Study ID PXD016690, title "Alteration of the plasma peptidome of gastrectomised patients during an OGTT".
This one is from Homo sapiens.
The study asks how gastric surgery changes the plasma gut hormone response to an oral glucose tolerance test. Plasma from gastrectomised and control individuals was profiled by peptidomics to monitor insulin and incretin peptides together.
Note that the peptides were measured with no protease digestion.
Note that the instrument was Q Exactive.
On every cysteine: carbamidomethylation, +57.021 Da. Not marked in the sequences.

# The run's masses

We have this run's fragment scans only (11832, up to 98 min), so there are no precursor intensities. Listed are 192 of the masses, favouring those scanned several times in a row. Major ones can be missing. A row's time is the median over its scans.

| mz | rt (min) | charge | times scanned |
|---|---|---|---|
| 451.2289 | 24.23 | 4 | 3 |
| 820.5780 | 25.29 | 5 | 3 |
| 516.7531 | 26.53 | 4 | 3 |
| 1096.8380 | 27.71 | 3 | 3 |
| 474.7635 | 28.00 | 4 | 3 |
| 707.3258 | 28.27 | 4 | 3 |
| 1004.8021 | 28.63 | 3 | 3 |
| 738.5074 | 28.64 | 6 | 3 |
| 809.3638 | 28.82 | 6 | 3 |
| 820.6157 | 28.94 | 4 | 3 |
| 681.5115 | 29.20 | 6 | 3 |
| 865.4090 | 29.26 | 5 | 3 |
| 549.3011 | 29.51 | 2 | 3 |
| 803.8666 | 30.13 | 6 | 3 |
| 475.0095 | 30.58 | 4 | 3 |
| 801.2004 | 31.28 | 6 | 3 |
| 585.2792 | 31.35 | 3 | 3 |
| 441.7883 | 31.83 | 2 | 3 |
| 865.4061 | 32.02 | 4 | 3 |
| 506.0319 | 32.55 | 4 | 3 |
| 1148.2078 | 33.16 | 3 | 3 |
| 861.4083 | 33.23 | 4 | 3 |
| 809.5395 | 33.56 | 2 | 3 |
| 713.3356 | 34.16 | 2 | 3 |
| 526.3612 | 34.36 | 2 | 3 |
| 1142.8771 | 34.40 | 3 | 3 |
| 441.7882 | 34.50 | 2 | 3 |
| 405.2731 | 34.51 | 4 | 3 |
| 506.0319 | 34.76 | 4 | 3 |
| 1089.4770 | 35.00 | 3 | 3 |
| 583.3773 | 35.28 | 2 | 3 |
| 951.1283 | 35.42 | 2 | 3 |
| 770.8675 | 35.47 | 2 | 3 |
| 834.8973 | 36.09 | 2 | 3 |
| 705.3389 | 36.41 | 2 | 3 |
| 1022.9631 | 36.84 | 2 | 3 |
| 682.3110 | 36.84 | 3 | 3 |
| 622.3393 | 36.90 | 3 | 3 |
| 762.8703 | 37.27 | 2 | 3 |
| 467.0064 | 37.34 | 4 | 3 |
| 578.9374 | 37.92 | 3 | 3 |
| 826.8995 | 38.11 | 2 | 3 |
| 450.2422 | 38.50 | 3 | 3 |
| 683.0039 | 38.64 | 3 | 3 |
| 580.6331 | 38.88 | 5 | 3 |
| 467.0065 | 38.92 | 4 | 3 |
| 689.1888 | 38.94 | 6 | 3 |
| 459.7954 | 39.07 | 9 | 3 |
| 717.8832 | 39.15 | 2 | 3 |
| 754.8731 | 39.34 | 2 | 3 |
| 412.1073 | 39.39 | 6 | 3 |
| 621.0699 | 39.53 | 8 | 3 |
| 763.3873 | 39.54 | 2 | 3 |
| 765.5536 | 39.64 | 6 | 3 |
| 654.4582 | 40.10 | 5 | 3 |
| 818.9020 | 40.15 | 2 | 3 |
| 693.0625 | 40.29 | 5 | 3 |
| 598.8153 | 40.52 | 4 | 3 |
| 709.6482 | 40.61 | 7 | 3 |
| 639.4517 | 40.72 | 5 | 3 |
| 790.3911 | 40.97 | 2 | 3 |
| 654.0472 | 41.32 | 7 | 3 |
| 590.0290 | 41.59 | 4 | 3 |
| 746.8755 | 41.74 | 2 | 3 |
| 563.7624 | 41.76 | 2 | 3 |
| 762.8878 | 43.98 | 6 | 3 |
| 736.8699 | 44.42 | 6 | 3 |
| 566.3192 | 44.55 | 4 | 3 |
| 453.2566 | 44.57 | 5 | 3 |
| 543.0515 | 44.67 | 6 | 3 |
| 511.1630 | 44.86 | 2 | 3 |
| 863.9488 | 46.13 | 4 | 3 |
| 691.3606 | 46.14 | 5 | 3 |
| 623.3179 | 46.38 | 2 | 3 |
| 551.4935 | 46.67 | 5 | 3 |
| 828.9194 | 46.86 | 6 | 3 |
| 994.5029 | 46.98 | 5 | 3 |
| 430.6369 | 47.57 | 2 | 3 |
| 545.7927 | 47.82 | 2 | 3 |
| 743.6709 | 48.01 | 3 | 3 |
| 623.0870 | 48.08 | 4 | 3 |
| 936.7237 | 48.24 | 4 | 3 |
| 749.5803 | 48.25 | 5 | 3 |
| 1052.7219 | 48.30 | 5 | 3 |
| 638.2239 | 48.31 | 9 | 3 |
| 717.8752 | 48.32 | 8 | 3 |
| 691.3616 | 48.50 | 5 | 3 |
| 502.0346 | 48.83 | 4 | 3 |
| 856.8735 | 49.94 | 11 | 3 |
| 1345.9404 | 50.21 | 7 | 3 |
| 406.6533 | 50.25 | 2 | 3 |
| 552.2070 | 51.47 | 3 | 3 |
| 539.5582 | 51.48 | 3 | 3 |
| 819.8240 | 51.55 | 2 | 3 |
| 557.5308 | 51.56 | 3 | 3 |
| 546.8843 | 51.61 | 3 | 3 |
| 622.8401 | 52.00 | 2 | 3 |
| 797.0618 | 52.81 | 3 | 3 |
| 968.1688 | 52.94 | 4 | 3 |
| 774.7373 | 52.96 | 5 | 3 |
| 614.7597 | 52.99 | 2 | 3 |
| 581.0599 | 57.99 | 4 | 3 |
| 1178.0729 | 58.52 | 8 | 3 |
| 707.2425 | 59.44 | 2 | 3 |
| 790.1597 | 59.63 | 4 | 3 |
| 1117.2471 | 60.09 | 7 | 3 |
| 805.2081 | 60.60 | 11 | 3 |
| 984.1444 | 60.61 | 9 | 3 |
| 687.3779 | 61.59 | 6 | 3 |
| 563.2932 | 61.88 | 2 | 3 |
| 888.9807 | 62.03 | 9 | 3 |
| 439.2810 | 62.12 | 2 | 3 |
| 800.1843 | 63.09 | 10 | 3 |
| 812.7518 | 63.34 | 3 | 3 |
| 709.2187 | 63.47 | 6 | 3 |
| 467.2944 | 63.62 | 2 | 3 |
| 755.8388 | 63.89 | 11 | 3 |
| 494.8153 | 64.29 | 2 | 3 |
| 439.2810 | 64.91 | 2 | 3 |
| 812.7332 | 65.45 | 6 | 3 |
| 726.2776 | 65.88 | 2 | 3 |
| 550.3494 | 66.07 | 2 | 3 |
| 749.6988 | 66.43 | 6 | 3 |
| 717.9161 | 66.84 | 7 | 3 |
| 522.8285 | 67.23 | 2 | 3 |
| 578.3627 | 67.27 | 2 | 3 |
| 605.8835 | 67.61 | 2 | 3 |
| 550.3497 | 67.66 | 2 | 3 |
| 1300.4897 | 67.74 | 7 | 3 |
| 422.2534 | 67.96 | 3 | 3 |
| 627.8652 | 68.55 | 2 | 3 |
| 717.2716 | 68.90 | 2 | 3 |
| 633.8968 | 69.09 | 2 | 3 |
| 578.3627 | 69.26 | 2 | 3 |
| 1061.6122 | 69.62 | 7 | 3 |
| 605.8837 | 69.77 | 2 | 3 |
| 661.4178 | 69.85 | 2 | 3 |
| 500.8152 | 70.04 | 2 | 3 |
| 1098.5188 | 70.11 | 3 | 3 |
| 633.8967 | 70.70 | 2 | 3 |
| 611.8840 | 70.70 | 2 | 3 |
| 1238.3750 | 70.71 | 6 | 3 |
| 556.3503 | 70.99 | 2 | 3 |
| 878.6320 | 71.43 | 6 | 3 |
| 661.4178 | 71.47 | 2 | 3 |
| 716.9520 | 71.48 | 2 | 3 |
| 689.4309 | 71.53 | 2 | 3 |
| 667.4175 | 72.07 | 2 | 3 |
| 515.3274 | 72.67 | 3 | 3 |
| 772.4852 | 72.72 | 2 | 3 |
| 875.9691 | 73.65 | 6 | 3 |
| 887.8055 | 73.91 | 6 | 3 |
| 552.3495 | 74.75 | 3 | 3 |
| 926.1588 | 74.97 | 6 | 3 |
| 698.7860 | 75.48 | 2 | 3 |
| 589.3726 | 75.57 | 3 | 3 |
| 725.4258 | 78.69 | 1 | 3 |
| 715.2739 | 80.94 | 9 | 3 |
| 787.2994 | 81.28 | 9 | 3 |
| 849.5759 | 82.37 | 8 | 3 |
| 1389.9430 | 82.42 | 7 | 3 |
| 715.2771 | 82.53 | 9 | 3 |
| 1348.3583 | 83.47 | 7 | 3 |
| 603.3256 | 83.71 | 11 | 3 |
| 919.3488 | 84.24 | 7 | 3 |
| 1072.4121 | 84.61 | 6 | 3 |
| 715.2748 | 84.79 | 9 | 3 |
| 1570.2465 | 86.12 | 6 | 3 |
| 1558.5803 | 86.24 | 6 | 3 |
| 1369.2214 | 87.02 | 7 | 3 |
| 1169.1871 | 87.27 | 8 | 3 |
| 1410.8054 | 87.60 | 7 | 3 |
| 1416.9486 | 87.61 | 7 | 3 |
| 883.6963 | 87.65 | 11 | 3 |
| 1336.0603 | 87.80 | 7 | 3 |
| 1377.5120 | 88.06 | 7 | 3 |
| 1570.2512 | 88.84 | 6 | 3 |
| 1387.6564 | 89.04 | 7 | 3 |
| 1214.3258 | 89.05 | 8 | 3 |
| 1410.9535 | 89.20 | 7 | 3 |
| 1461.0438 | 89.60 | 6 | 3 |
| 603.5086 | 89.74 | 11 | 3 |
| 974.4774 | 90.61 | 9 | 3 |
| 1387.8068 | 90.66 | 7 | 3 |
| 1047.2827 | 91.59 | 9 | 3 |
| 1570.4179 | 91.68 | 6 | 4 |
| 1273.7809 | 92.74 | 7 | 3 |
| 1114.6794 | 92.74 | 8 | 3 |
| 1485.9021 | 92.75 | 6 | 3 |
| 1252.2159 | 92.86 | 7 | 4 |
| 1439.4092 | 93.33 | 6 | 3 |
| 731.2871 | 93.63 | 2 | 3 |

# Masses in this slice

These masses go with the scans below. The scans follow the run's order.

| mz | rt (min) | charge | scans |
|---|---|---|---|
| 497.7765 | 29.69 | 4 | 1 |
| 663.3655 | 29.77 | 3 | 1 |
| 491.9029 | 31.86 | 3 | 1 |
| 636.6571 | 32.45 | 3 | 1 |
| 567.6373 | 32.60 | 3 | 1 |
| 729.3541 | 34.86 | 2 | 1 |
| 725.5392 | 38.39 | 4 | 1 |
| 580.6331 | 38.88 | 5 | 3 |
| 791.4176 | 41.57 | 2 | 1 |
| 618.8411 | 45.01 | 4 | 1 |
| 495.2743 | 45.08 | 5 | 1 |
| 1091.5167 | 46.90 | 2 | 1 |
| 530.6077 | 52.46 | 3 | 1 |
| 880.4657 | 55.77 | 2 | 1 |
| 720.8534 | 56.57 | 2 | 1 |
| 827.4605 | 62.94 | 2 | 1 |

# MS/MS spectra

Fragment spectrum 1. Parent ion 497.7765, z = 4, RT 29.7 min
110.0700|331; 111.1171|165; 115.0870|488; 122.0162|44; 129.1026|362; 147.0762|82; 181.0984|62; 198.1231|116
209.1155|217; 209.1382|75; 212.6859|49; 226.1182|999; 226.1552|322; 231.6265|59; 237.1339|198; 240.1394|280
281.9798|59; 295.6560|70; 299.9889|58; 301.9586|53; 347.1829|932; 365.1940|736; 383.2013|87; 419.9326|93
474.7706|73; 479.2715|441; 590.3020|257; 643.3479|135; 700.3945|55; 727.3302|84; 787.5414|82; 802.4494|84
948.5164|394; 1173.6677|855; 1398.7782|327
Match: HVQPQPQPKPQVQLHVQ (almost certain, 99%)
Fragment annotation: internal QP at 226.1182 | b3-H2O at 347.1829 | y10 at 1173.6677 | b3 at 365.1940 | y8 at 948.5164 | immonium H at 110.0700 | y12 at 1398.7782 | internal PK at 226.1552 | b5 at 590.3020 | b2 at 237.1339 | internal QP-CO at 198.1231 | y3 at 383.2013 | y1 at 147.0762 | a2 at 209.1382 | y8++ at 474.7706 | b5++ at 295.6560 | b4++ at 231.6265

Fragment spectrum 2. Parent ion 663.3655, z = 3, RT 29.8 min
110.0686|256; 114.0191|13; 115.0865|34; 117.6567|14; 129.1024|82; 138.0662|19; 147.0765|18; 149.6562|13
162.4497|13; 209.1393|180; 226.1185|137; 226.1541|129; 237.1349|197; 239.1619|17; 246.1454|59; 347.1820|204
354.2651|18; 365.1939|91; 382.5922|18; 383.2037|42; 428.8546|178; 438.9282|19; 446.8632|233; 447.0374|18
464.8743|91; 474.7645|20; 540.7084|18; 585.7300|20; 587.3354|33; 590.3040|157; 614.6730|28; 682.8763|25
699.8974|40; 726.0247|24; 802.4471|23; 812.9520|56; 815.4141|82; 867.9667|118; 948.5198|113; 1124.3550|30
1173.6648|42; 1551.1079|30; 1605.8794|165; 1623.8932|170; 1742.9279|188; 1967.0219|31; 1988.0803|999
Same neutral mass as scan 1, at another charge and at about the same time. The peaks in common include that scan's b2, b3, b5, y1, y3, y8, y8++ and y10.
Match: HVQPQPQPKPQVQLHVQ (almost certain, 99%)
Fragment annotation: precursor at 1988.0803 | immonium H at 110.0686 | b3-H2O at 347.1820 | b2 at 237.1349 | b15 at 1742.9279 | a2 at 209.1393 | y14 at 1623.8932 | b14 at 1605.8794 | b5 at 590.3040 | internal QP at 226.1185 | internal PK at 226.1541 | y15-NH3++ at 867.9667 | y8 at 948.5198 | b3 at 365.1939 | b7 at 815.4141 | y2 at 246.1454 | y3 at 383.2037 | y10 at 1173.6648 | y12++ at 699.8974 | y10++ at 587.3354 | b12++ at 682.8763 | y8++ at 474.7645 | y1 at 147.0765

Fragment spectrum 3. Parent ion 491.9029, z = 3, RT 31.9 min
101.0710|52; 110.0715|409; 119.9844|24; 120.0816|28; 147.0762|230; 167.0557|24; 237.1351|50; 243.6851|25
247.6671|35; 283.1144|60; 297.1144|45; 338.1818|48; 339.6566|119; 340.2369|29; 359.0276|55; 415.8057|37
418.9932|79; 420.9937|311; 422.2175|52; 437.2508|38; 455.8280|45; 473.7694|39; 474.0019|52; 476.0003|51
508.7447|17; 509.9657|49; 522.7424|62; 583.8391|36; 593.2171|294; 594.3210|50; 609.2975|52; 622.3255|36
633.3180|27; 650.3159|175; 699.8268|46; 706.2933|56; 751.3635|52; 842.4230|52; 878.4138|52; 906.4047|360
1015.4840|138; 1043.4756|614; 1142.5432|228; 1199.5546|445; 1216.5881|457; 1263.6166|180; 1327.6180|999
Match: M[Oxidation]RECISIHVGQAG (almost certain, 99%)
Fragment annotation: b11 at 1327.6180 | b8 at 1043.4756 | b10 at 1199.5546 | immonium H at 110.0715 | b7 at 906.4047 | b4 at 593.2171 | y2 at 147.0762 | b9 at 1142.5432 | b11-CH4SO at 1263.6166 | a8 at 1015.4840 | b5 at 706.2933 | a7 at 878.4138 | immonium Q at 101.0710 | y8-NH3 at 751.3635 | internal HV at 237.1351 | internal SIH at 338.1818 | b12++ at 699.8268 | b4++ at 297.1144 | internal SIHV at 437.2508

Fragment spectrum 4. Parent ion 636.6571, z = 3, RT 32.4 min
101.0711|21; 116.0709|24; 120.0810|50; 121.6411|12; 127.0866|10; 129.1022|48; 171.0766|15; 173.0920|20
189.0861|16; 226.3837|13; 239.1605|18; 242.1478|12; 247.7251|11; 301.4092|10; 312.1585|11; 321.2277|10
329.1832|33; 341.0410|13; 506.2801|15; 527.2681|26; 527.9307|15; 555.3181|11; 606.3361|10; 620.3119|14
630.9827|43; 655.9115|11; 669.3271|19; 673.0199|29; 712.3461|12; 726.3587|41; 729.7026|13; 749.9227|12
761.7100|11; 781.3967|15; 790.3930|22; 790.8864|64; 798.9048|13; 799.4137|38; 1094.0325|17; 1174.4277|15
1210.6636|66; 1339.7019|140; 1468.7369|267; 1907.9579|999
Match: [Gln->pyro-Glu]-QSLQEETVRKGPAGDRGP (almost certain, 99%)
Fragment annotation: precursor at 1907.9579 | y14 at 1468.7369 | y13 at 1339.7019 | y12 at 1210.6636 | precursor-NH3+++ at 630.9827 | y8 at 726.3587 | internal SLQ at 329.1832 | y1 at 116.0709 | b15++ at 790.3930 | immonium Q at 101.0711 | y2 at 173.0920 | y7 at 669.3271 | a2 at 171.0766 | b15-H2O++ at 781.3967 | b11++ at 620.3119 | y15++ at 798.9048 | y11++ at 555.3181 | b3 at 312.1585

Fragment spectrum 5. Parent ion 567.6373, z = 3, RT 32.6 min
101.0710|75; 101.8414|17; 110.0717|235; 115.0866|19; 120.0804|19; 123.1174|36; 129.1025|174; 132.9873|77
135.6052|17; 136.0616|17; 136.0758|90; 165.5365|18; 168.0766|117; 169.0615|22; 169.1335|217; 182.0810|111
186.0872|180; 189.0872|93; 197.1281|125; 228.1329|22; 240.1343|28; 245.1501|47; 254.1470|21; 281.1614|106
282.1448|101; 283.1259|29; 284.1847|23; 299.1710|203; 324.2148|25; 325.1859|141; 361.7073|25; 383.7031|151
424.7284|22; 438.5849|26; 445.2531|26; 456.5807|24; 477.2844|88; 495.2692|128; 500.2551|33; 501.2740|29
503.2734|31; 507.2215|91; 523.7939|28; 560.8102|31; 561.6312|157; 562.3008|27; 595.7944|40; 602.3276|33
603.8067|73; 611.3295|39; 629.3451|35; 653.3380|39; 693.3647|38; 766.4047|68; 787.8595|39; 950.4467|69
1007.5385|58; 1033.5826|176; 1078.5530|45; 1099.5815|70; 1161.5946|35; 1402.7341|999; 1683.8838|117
Match: QGLPVQKTQTIHSTY (almost certain, 99%)
Fragment annotation: y12 at 1402.7341 | immonium H at 110.0717 | internal PV-CO at 169.1335 | b3 at 299.1710 | b2 at 186.0872 | precursor-H2O+++ at 561.6312 | internal PVQ at 325.1859 | internal PV at 197.1281 | b2-H2O at 168.0766 | y1 at 182.0810 | b3-H2O at 281.1614 | b3-NH3 at 282.1448 | internal ST at 189.0872 | y4 at 507.2215 | immonium Y at 136.0758 | b5-H2O at 477.2844 | a1 at 101.0710 | y10++ at 603.8067 | y8 at 950.4467 | y9 at 1078.5530 | y11++ at 653.3380 | y12-NH3++ at 693.3647 | y2 at 283.1259 | internal VQ at 228.1329 | b2-NH3 at 169.0615

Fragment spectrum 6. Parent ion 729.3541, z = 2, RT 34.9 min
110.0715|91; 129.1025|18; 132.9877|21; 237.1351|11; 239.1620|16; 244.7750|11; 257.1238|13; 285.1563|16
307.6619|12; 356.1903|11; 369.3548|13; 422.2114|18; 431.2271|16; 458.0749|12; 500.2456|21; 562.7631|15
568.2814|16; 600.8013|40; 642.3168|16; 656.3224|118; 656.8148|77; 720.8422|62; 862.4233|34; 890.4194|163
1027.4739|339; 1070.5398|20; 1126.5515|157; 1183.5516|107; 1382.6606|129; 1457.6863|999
Compared with scan 3, the neutral mass is about 15.99 Da lighter. Shifted by that mass: scan 3's b7 to 890.4194, b8 to 1027.4739, b9 to 1126.5515, b10 to 1183.5516.
Match: MRECISIHVGQAG (almost certain, 99%)
Fragment annotation: precursor at 1457.6863 | b8 at 1027.4739 | b7 at 890.4194 | b9 at 1126.5515 | b12 at 1382.6606 | b11++ at 656.3224 | b10 at 1183.5516 | immonium H at 110.0715 | precursor-NH3++ at 720.8422 | a7 at 862.4233 | internal HVGQ at 422.2114 | y6 at 568.2814 | internal VGQ at 285.1563 | y5 at 431.2271 | y3-H2O at 257.1238 | internal VGQA at 356.1903 | internal HV at 237.1351

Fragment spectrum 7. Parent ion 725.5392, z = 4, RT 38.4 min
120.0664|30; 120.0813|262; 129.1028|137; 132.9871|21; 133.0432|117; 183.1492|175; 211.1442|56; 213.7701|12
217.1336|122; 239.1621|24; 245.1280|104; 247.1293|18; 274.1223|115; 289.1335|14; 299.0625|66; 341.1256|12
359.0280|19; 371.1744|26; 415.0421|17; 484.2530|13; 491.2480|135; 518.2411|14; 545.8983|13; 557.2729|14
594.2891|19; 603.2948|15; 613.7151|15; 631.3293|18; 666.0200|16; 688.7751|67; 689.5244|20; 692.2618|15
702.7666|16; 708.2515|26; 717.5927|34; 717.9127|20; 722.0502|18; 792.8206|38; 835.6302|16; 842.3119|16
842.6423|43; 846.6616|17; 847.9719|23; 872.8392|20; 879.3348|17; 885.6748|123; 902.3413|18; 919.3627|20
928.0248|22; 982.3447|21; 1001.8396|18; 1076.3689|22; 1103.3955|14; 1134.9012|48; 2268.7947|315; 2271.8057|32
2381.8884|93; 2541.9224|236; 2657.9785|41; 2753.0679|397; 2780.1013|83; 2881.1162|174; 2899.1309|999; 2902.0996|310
Match: FPICIFCCGCCHRSKCGMCCKT (highly likely, 90%)
Fragment annotation: precursor at 2899.1309 | y17 at 2268.7947 | immonium F at 120.0813 | y19 at 2541.9224 | y20+++ at 885.6748 | a2 at 217.1336 | immonium C(cam) at 133.0432 | b2 at 245.1280 | y18 at 2381.8884 | b21 at 2780.1013 | y21++++ at 688.7751 | y17++ at 1134.9012 | y12++ at 792.8206 | y1 at 120.0664 | internal PIC at 371.1744 | y19+++ at 847.9719 | y13++ at 872.8392 | b14-H2O++ at 919.3627 | b5 at 631.3293 | b4 at 518.2411 | y5-H2O++ at 341.1256

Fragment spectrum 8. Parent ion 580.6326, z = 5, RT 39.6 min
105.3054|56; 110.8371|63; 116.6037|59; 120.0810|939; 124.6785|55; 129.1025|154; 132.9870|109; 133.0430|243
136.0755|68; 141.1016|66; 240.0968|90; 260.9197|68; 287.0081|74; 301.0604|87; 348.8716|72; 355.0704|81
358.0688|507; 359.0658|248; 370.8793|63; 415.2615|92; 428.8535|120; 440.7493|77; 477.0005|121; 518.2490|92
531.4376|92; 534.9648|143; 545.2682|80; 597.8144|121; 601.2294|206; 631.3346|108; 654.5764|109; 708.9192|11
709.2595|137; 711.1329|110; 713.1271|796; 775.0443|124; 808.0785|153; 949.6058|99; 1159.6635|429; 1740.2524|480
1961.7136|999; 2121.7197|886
Match: FPICIFCCGCCHRSKCGMCCKT (about even, 60%)
Fragment annotation: y15 at 1961.7136 | immonium F at 120.0810 | y16 at 2121.7197 | immonium C(cam) at 133.0430 | y14+++ at 601.2294 | y15+++ at 654.5764 | b5 at 631.3346 | b4 at 518.2490

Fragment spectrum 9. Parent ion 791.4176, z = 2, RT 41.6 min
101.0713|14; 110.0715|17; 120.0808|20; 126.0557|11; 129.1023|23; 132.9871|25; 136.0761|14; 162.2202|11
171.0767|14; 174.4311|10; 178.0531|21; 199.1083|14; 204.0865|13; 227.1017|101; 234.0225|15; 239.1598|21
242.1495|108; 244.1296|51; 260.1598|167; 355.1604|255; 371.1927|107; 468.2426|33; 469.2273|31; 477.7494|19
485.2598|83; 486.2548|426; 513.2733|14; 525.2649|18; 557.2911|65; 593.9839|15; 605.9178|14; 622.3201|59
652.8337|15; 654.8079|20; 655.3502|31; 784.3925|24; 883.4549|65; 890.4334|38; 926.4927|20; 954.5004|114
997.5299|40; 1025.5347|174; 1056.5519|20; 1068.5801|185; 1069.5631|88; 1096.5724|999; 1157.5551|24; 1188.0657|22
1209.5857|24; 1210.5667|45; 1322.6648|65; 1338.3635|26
Match: LQARADEVAAAPEQI (almost certain, 99%)
Fragment annotation: b11 at 1096.5724 | y4 at 486.2548 | internal PEQ at 355.1604 | a11 at 1068.5801 | b10 at 1025.5347 | y2 at 260.1598 | b9 at 954.5004 | b2 at 242.1495 | y3-H2O at 371.1927 | internal PE at 227.1017 | y5 at 557.2911 | b13 at 1322.6648 | b8 at 883.4549 | y4-H2O at 468.2426 | y4-NH3 at 469.2273 | b6 at 655.3502 | b7 at 784.3925 | b9++ at 477.7494 | b13-H2O++ at 652.8337 | b10++ at 513.2733 | immonium Q at 101.0713 | internal PE-CO at 199.1083

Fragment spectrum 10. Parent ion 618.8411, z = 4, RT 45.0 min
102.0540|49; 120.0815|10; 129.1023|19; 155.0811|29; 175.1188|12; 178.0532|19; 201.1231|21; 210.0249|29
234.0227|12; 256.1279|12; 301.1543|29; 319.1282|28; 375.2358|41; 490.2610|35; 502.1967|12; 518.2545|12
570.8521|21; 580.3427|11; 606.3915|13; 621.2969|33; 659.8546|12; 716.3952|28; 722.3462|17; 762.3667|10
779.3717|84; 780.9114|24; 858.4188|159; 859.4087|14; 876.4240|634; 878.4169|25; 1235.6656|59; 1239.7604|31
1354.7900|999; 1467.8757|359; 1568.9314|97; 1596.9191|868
Match: GRKYVPRAVLVDLEPGTMDSIR (almost certain, 99%)
Fragment annotation: b12 at 1354.7900 | b14 at 1596.9191 | y8 at 876.4240 | b13 at 1467.8757 | y8-H2O at 858.4188 | a14 at 1568.9314 | y7 at 779.3717 | immonium E at 102.0540 | y3 at 375.2358 | y4 at 490.2610 | y5 at 621.2969 | b11 at 1239.7604 | internal PG at 155.0811 | internal SI at 201.1231 | b10++ at 570.8521 | y6 at 722.3462 | internal PGTMD at 502.1967 | internal PGT at 256.1279 | y1 at 175.1188

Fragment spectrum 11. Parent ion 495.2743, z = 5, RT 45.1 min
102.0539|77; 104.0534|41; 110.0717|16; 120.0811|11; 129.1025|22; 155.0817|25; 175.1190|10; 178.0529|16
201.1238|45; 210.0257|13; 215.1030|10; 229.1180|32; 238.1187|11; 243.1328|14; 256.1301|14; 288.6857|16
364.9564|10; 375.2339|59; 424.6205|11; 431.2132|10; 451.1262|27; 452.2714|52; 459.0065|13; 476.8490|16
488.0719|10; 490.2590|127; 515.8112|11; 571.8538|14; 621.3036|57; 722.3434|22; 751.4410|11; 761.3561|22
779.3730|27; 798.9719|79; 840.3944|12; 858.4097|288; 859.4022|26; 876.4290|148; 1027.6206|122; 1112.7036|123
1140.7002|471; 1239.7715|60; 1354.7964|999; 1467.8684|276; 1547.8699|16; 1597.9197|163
The same neutral mass as scan 10, at another charge and at about the same time. Shared peaks include scan 10's b13, y1, y3, y4, y5, y6, y7 and y8.
Match: GRKYVPRAVLVDLEPGTMDSIR (almost certain, 99%)
Fragment annotation: b12 at 1354.7964 | b10 at 1140.7002 | y8-H2O at 858.4097 | b13 at 1467.8684 | y8 at 876.4290 | y4 at 490.2590 | a10 at 1112.7036 | b9 at 1027.6206 | b14++ at 798.9719 | immonium E at 102.0539 | b11 at 1239.7715 | y3 at 375.2339 | y5 at 621.3036 | b12+++ at 452.2714 | internal SI at 201.1238 | immonium M at 104.0534 | internal DL at 229.1180 | y7 at 779.3730 | y8-NH3 at 859.4022 | internal PG at 155.0817 | y6 at 722.3434 | y7-H2O at 761.3561 | internal PGT at 256.1301 | internal LE at 243.1328 | internal PGT-H2O at 238.1187 | y1 at 175.1190 | internal VD at 215.1030

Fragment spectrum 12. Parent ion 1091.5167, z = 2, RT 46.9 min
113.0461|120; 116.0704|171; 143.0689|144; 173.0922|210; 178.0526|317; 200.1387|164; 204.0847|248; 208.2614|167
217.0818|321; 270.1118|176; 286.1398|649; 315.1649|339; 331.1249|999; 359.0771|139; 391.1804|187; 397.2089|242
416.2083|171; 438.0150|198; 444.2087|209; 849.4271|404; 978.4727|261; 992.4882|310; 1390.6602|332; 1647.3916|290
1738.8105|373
Match: SENISNFNNALESKTAASGVE (highly likely, 90%)
Fragment annotation: b3 at 331.1249 | y3-H2O at 286.1398 | y9 at 849.4271 | y17 at 1738.8105 | internal NIS at 315.1649 | y14 at 1390.6602 | b2 at 217.0818 | y10 at 978.4727 | internal TA at 173.0922 | b4 at 444.2087 | y4 at 391.1804

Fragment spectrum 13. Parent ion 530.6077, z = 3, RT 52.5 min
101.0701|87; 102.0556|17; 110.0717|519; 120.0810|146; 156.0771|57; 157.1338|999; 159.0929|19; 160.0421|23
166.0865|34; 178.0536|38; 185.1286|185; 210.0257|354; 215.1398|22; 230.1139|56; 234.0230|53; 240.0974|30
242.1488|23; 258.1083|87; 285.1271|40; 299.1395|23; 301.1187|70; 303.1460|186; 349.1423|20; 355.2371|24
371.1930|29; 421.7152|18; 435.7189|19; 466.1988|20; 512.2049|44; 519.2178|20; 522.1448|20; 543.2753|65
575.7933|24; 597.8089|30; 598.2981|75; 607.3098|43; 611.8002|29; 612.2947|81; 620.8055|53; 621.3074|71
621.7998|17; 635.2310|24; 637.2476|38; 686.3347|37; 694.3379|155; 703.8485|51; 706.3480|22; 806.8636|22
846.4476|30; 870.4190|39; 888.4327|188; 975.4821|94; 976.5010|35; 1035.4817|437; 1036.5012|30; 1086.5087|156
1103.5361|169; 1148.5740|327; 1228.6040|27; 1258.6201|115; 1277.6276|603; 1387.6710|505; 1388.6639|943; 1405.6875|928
Match: AIQEIFNRVSEHF (almost certain, 99%)
Fragment annotation: a2 at 157.1338 | y11-NH3 at 1388.6639 | y11 at 1405.6875 | y10 at 1277.6276 | immonium H at 110.0717 | y11-H2O at 1387.6710 | y7 at 888.4327 | y2 at 303.1460 | b2 at 185.1286 | y11-H2O++ at 694.3379 | immonium F at 120.0810 | immonium Q at 101.0701 | internal QE at 258.1083 | internal QE-CO at 230.1139 | y7-H2O at 870.4190 | y1 at 166.0865 | internal QE-H2O at 240.0974 | internal IQE at 371.1930 | internal IQ at 242.1488 | y4 at 519.2178 | y7-H2O++ at 435.7189 | immonium E at 102.0556

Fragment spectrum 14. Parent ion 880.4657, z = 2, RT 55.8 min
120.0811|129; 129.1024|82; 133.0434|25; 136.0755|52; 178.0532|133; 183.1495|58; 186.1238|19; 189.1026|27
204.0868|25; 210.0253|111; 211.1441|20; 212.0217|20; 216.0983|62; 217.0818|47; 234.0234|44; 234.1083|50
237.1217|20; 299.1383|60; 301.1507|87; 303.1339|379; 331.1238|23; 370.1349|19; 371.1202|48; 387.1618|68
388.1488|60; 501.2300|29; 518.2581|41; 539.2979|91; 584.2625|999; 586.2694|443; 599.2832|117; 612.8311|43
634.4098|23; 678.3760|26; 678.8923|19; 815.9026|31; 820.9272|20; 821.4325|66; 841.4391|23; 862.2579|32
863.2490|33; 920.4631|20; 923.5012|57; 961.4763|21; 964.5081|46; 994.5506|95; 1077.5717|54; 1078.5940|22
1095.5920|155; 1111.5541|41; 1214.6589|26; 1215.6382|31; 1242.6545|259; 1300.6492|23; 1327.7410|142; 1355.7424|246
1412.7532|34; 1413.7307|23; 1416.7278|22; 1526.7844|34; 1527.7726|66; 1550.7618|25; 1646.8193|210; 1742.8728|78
Match: IPPRGLSMAATFIGNNT (almost certain, 99%)
Fragment annotation: b12 at 1242.6545 | b13 at 1355.7424 | y16 at 1646.8193 | b11 at 1095.5920 | a13 at 1327.7410 | immonium F at 120.0811 | b10 at 994.5506 | b11-H2O++ at 539.2979 | y4-H2O at 387.1618 | y2-H2O at 216.0983 | y4-NH3 at 388.1488 | a2 at 183.1495 | b9 at 923.5012 | b11-H2O at 1077.5717 | y2 at 234.1083 | y2-NH3 at 217.0818 | b12-H2O++ at 612.8311 | y5 at 518.2581 | b14 at 1412.7532 | b15 at 1526.7844 | y5-NH3 at 501.2300 | a12 at 1214.6589 | b13++ at 678.3760 | y3-NH3 at 331.1238 | b6 at 634.4098 | b2 at 211.1441 | b16++ at 820.9272

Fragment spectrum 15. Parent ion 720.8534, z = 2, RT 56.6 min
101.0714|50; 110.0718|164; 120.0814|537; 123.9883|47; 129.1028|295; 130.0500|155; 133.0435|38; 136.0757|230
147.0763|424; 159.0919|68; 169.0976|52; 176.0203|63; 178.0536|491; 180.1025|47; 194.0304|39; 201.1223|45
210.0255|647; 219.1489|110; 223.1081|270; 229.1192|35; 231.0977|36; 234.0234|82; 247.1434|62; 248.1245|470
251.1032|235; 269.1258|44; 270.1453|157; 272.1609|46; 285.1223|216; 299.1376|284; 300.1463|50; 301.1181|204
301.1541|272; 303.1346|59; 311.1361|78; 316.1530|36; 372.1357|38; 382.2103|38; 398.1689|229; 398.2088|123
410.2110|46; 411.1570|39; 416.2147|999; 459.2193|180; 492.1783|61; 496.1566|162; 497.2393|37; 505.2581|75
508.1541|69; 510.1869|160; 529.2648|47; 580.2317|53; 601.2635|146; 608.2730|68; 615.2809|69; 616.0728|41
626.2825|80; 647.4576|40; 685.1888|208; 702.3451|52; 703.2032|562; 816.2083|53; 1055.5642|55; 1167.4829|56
Match: SYFVELGTQPATQ (almost certain, 98%)
Fragment annotation: y4 at 416.2147 | immonium F at 120.0814 | y2 at 248.1245 | y1 at 147.0763 | y3-H2O at 301.1541 | a2 at 223.1081 | b2 at 251.1032 | immonium Y at 136.0757 | b3 at 398.1689 | internal PAT at 270.1453 | y1-NH3 at 130.0500 | internal FV-CO at 219.1489 | b5 at 626.2825 | b5-H2O at 608.2730 | internal FV at 247.1434 | y7 at 702.3451 | internal PA at 169.0976 | immonium Q at 101.0714 | internal LGT at 272.1609 | internal YFV at 410.2110 | internal VE-CO at 201.1223 | b4 at 497.2393 | y2-NH3 at 231.0977 | internal VE at 229.1192

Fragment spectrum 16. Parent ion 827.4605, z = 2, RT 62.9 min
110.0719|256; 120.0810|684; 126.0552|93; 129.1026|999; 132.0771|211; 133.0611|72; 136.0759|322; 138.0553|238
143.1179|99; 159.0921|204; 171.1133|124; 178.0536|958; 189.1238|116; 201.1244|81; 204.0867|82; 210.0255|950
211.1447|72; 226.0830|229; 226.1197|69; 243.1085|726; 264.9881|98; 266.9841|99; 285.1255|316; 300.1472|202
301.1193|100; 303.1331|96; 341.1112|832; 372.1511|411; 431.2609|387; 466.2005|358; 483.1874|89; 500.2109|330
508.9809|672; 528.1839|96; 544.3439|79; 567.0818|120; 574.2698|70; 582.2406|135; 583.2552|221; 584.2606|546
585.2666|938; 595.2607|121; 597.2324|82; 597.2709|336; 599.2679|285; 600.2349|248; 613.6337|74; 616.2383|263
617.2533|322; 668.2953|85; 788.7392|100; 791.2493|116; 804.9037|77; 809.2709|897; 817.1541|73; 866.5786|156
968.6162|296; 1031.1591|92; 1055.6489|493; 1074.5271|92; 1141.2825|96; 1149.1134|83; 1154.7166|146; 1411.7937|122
Match: NQEQVSPLTLLKLGN (almost certain, 99%)
Fragment annotation: b2 at 243.1085 | y10 at 1055.6489 | b3 at 372.1511 | y4 at 431.2609 | b4 at 500.2109 | y9 at 968.6162 | b5 at 599.2679 | b2-NH3 at 226.0830 | y11 at 1154.7166 | y13 at 1411.7937 | b4-NH3 at 483.1874 | b6-H2O at 668.2953 | y5 at 544.3439 | y1 at 133.0611

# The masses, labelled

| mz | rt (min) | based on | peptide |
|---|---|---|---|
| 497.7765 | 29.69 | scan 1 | HVQPQPQPKPQVQLHVQ |
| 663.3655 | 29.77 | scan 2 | HVQPQPQPKPQVQLHVQ |
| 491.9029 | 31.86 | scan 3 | M[Oxidation]RECISIHVGQAG |
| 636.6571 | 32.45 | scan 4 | [Gln->pyro-Glu]-QSLQEETVRKGPAGDRGP |
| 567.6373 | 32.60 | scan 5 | QGLPVQKTQTIHSTY |
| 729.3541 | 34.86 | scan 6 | MRECISIHVGQAG |
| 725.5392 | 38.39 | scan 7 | FPICIFCCGCCHRSKCGMCCKT |
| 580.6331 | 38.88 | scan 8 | FPICIFCCGCCHRSKCGMCCKT (uncertain) |
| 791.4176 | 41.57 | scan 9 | LQARADEVAAAPEQI |
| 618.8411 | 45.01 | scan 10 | GRKYVPRAVLVDLEPGTMDSIR |
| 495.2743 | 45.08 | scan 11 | GRKYVPRAVLVDLEPGTMDSIR |
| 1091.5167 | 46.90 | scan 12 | SENISNFNNALESKTAASGVE |
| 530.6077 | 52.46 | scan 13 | AIQEIFNRVSEHF |
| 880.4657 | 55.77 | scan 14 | IPPRGLSMAATFIGNNT |
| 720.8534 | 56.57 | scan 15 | SYFVELGTQPATQ |
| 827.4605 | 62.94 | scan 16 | NQEQVSPLTLLKLGN |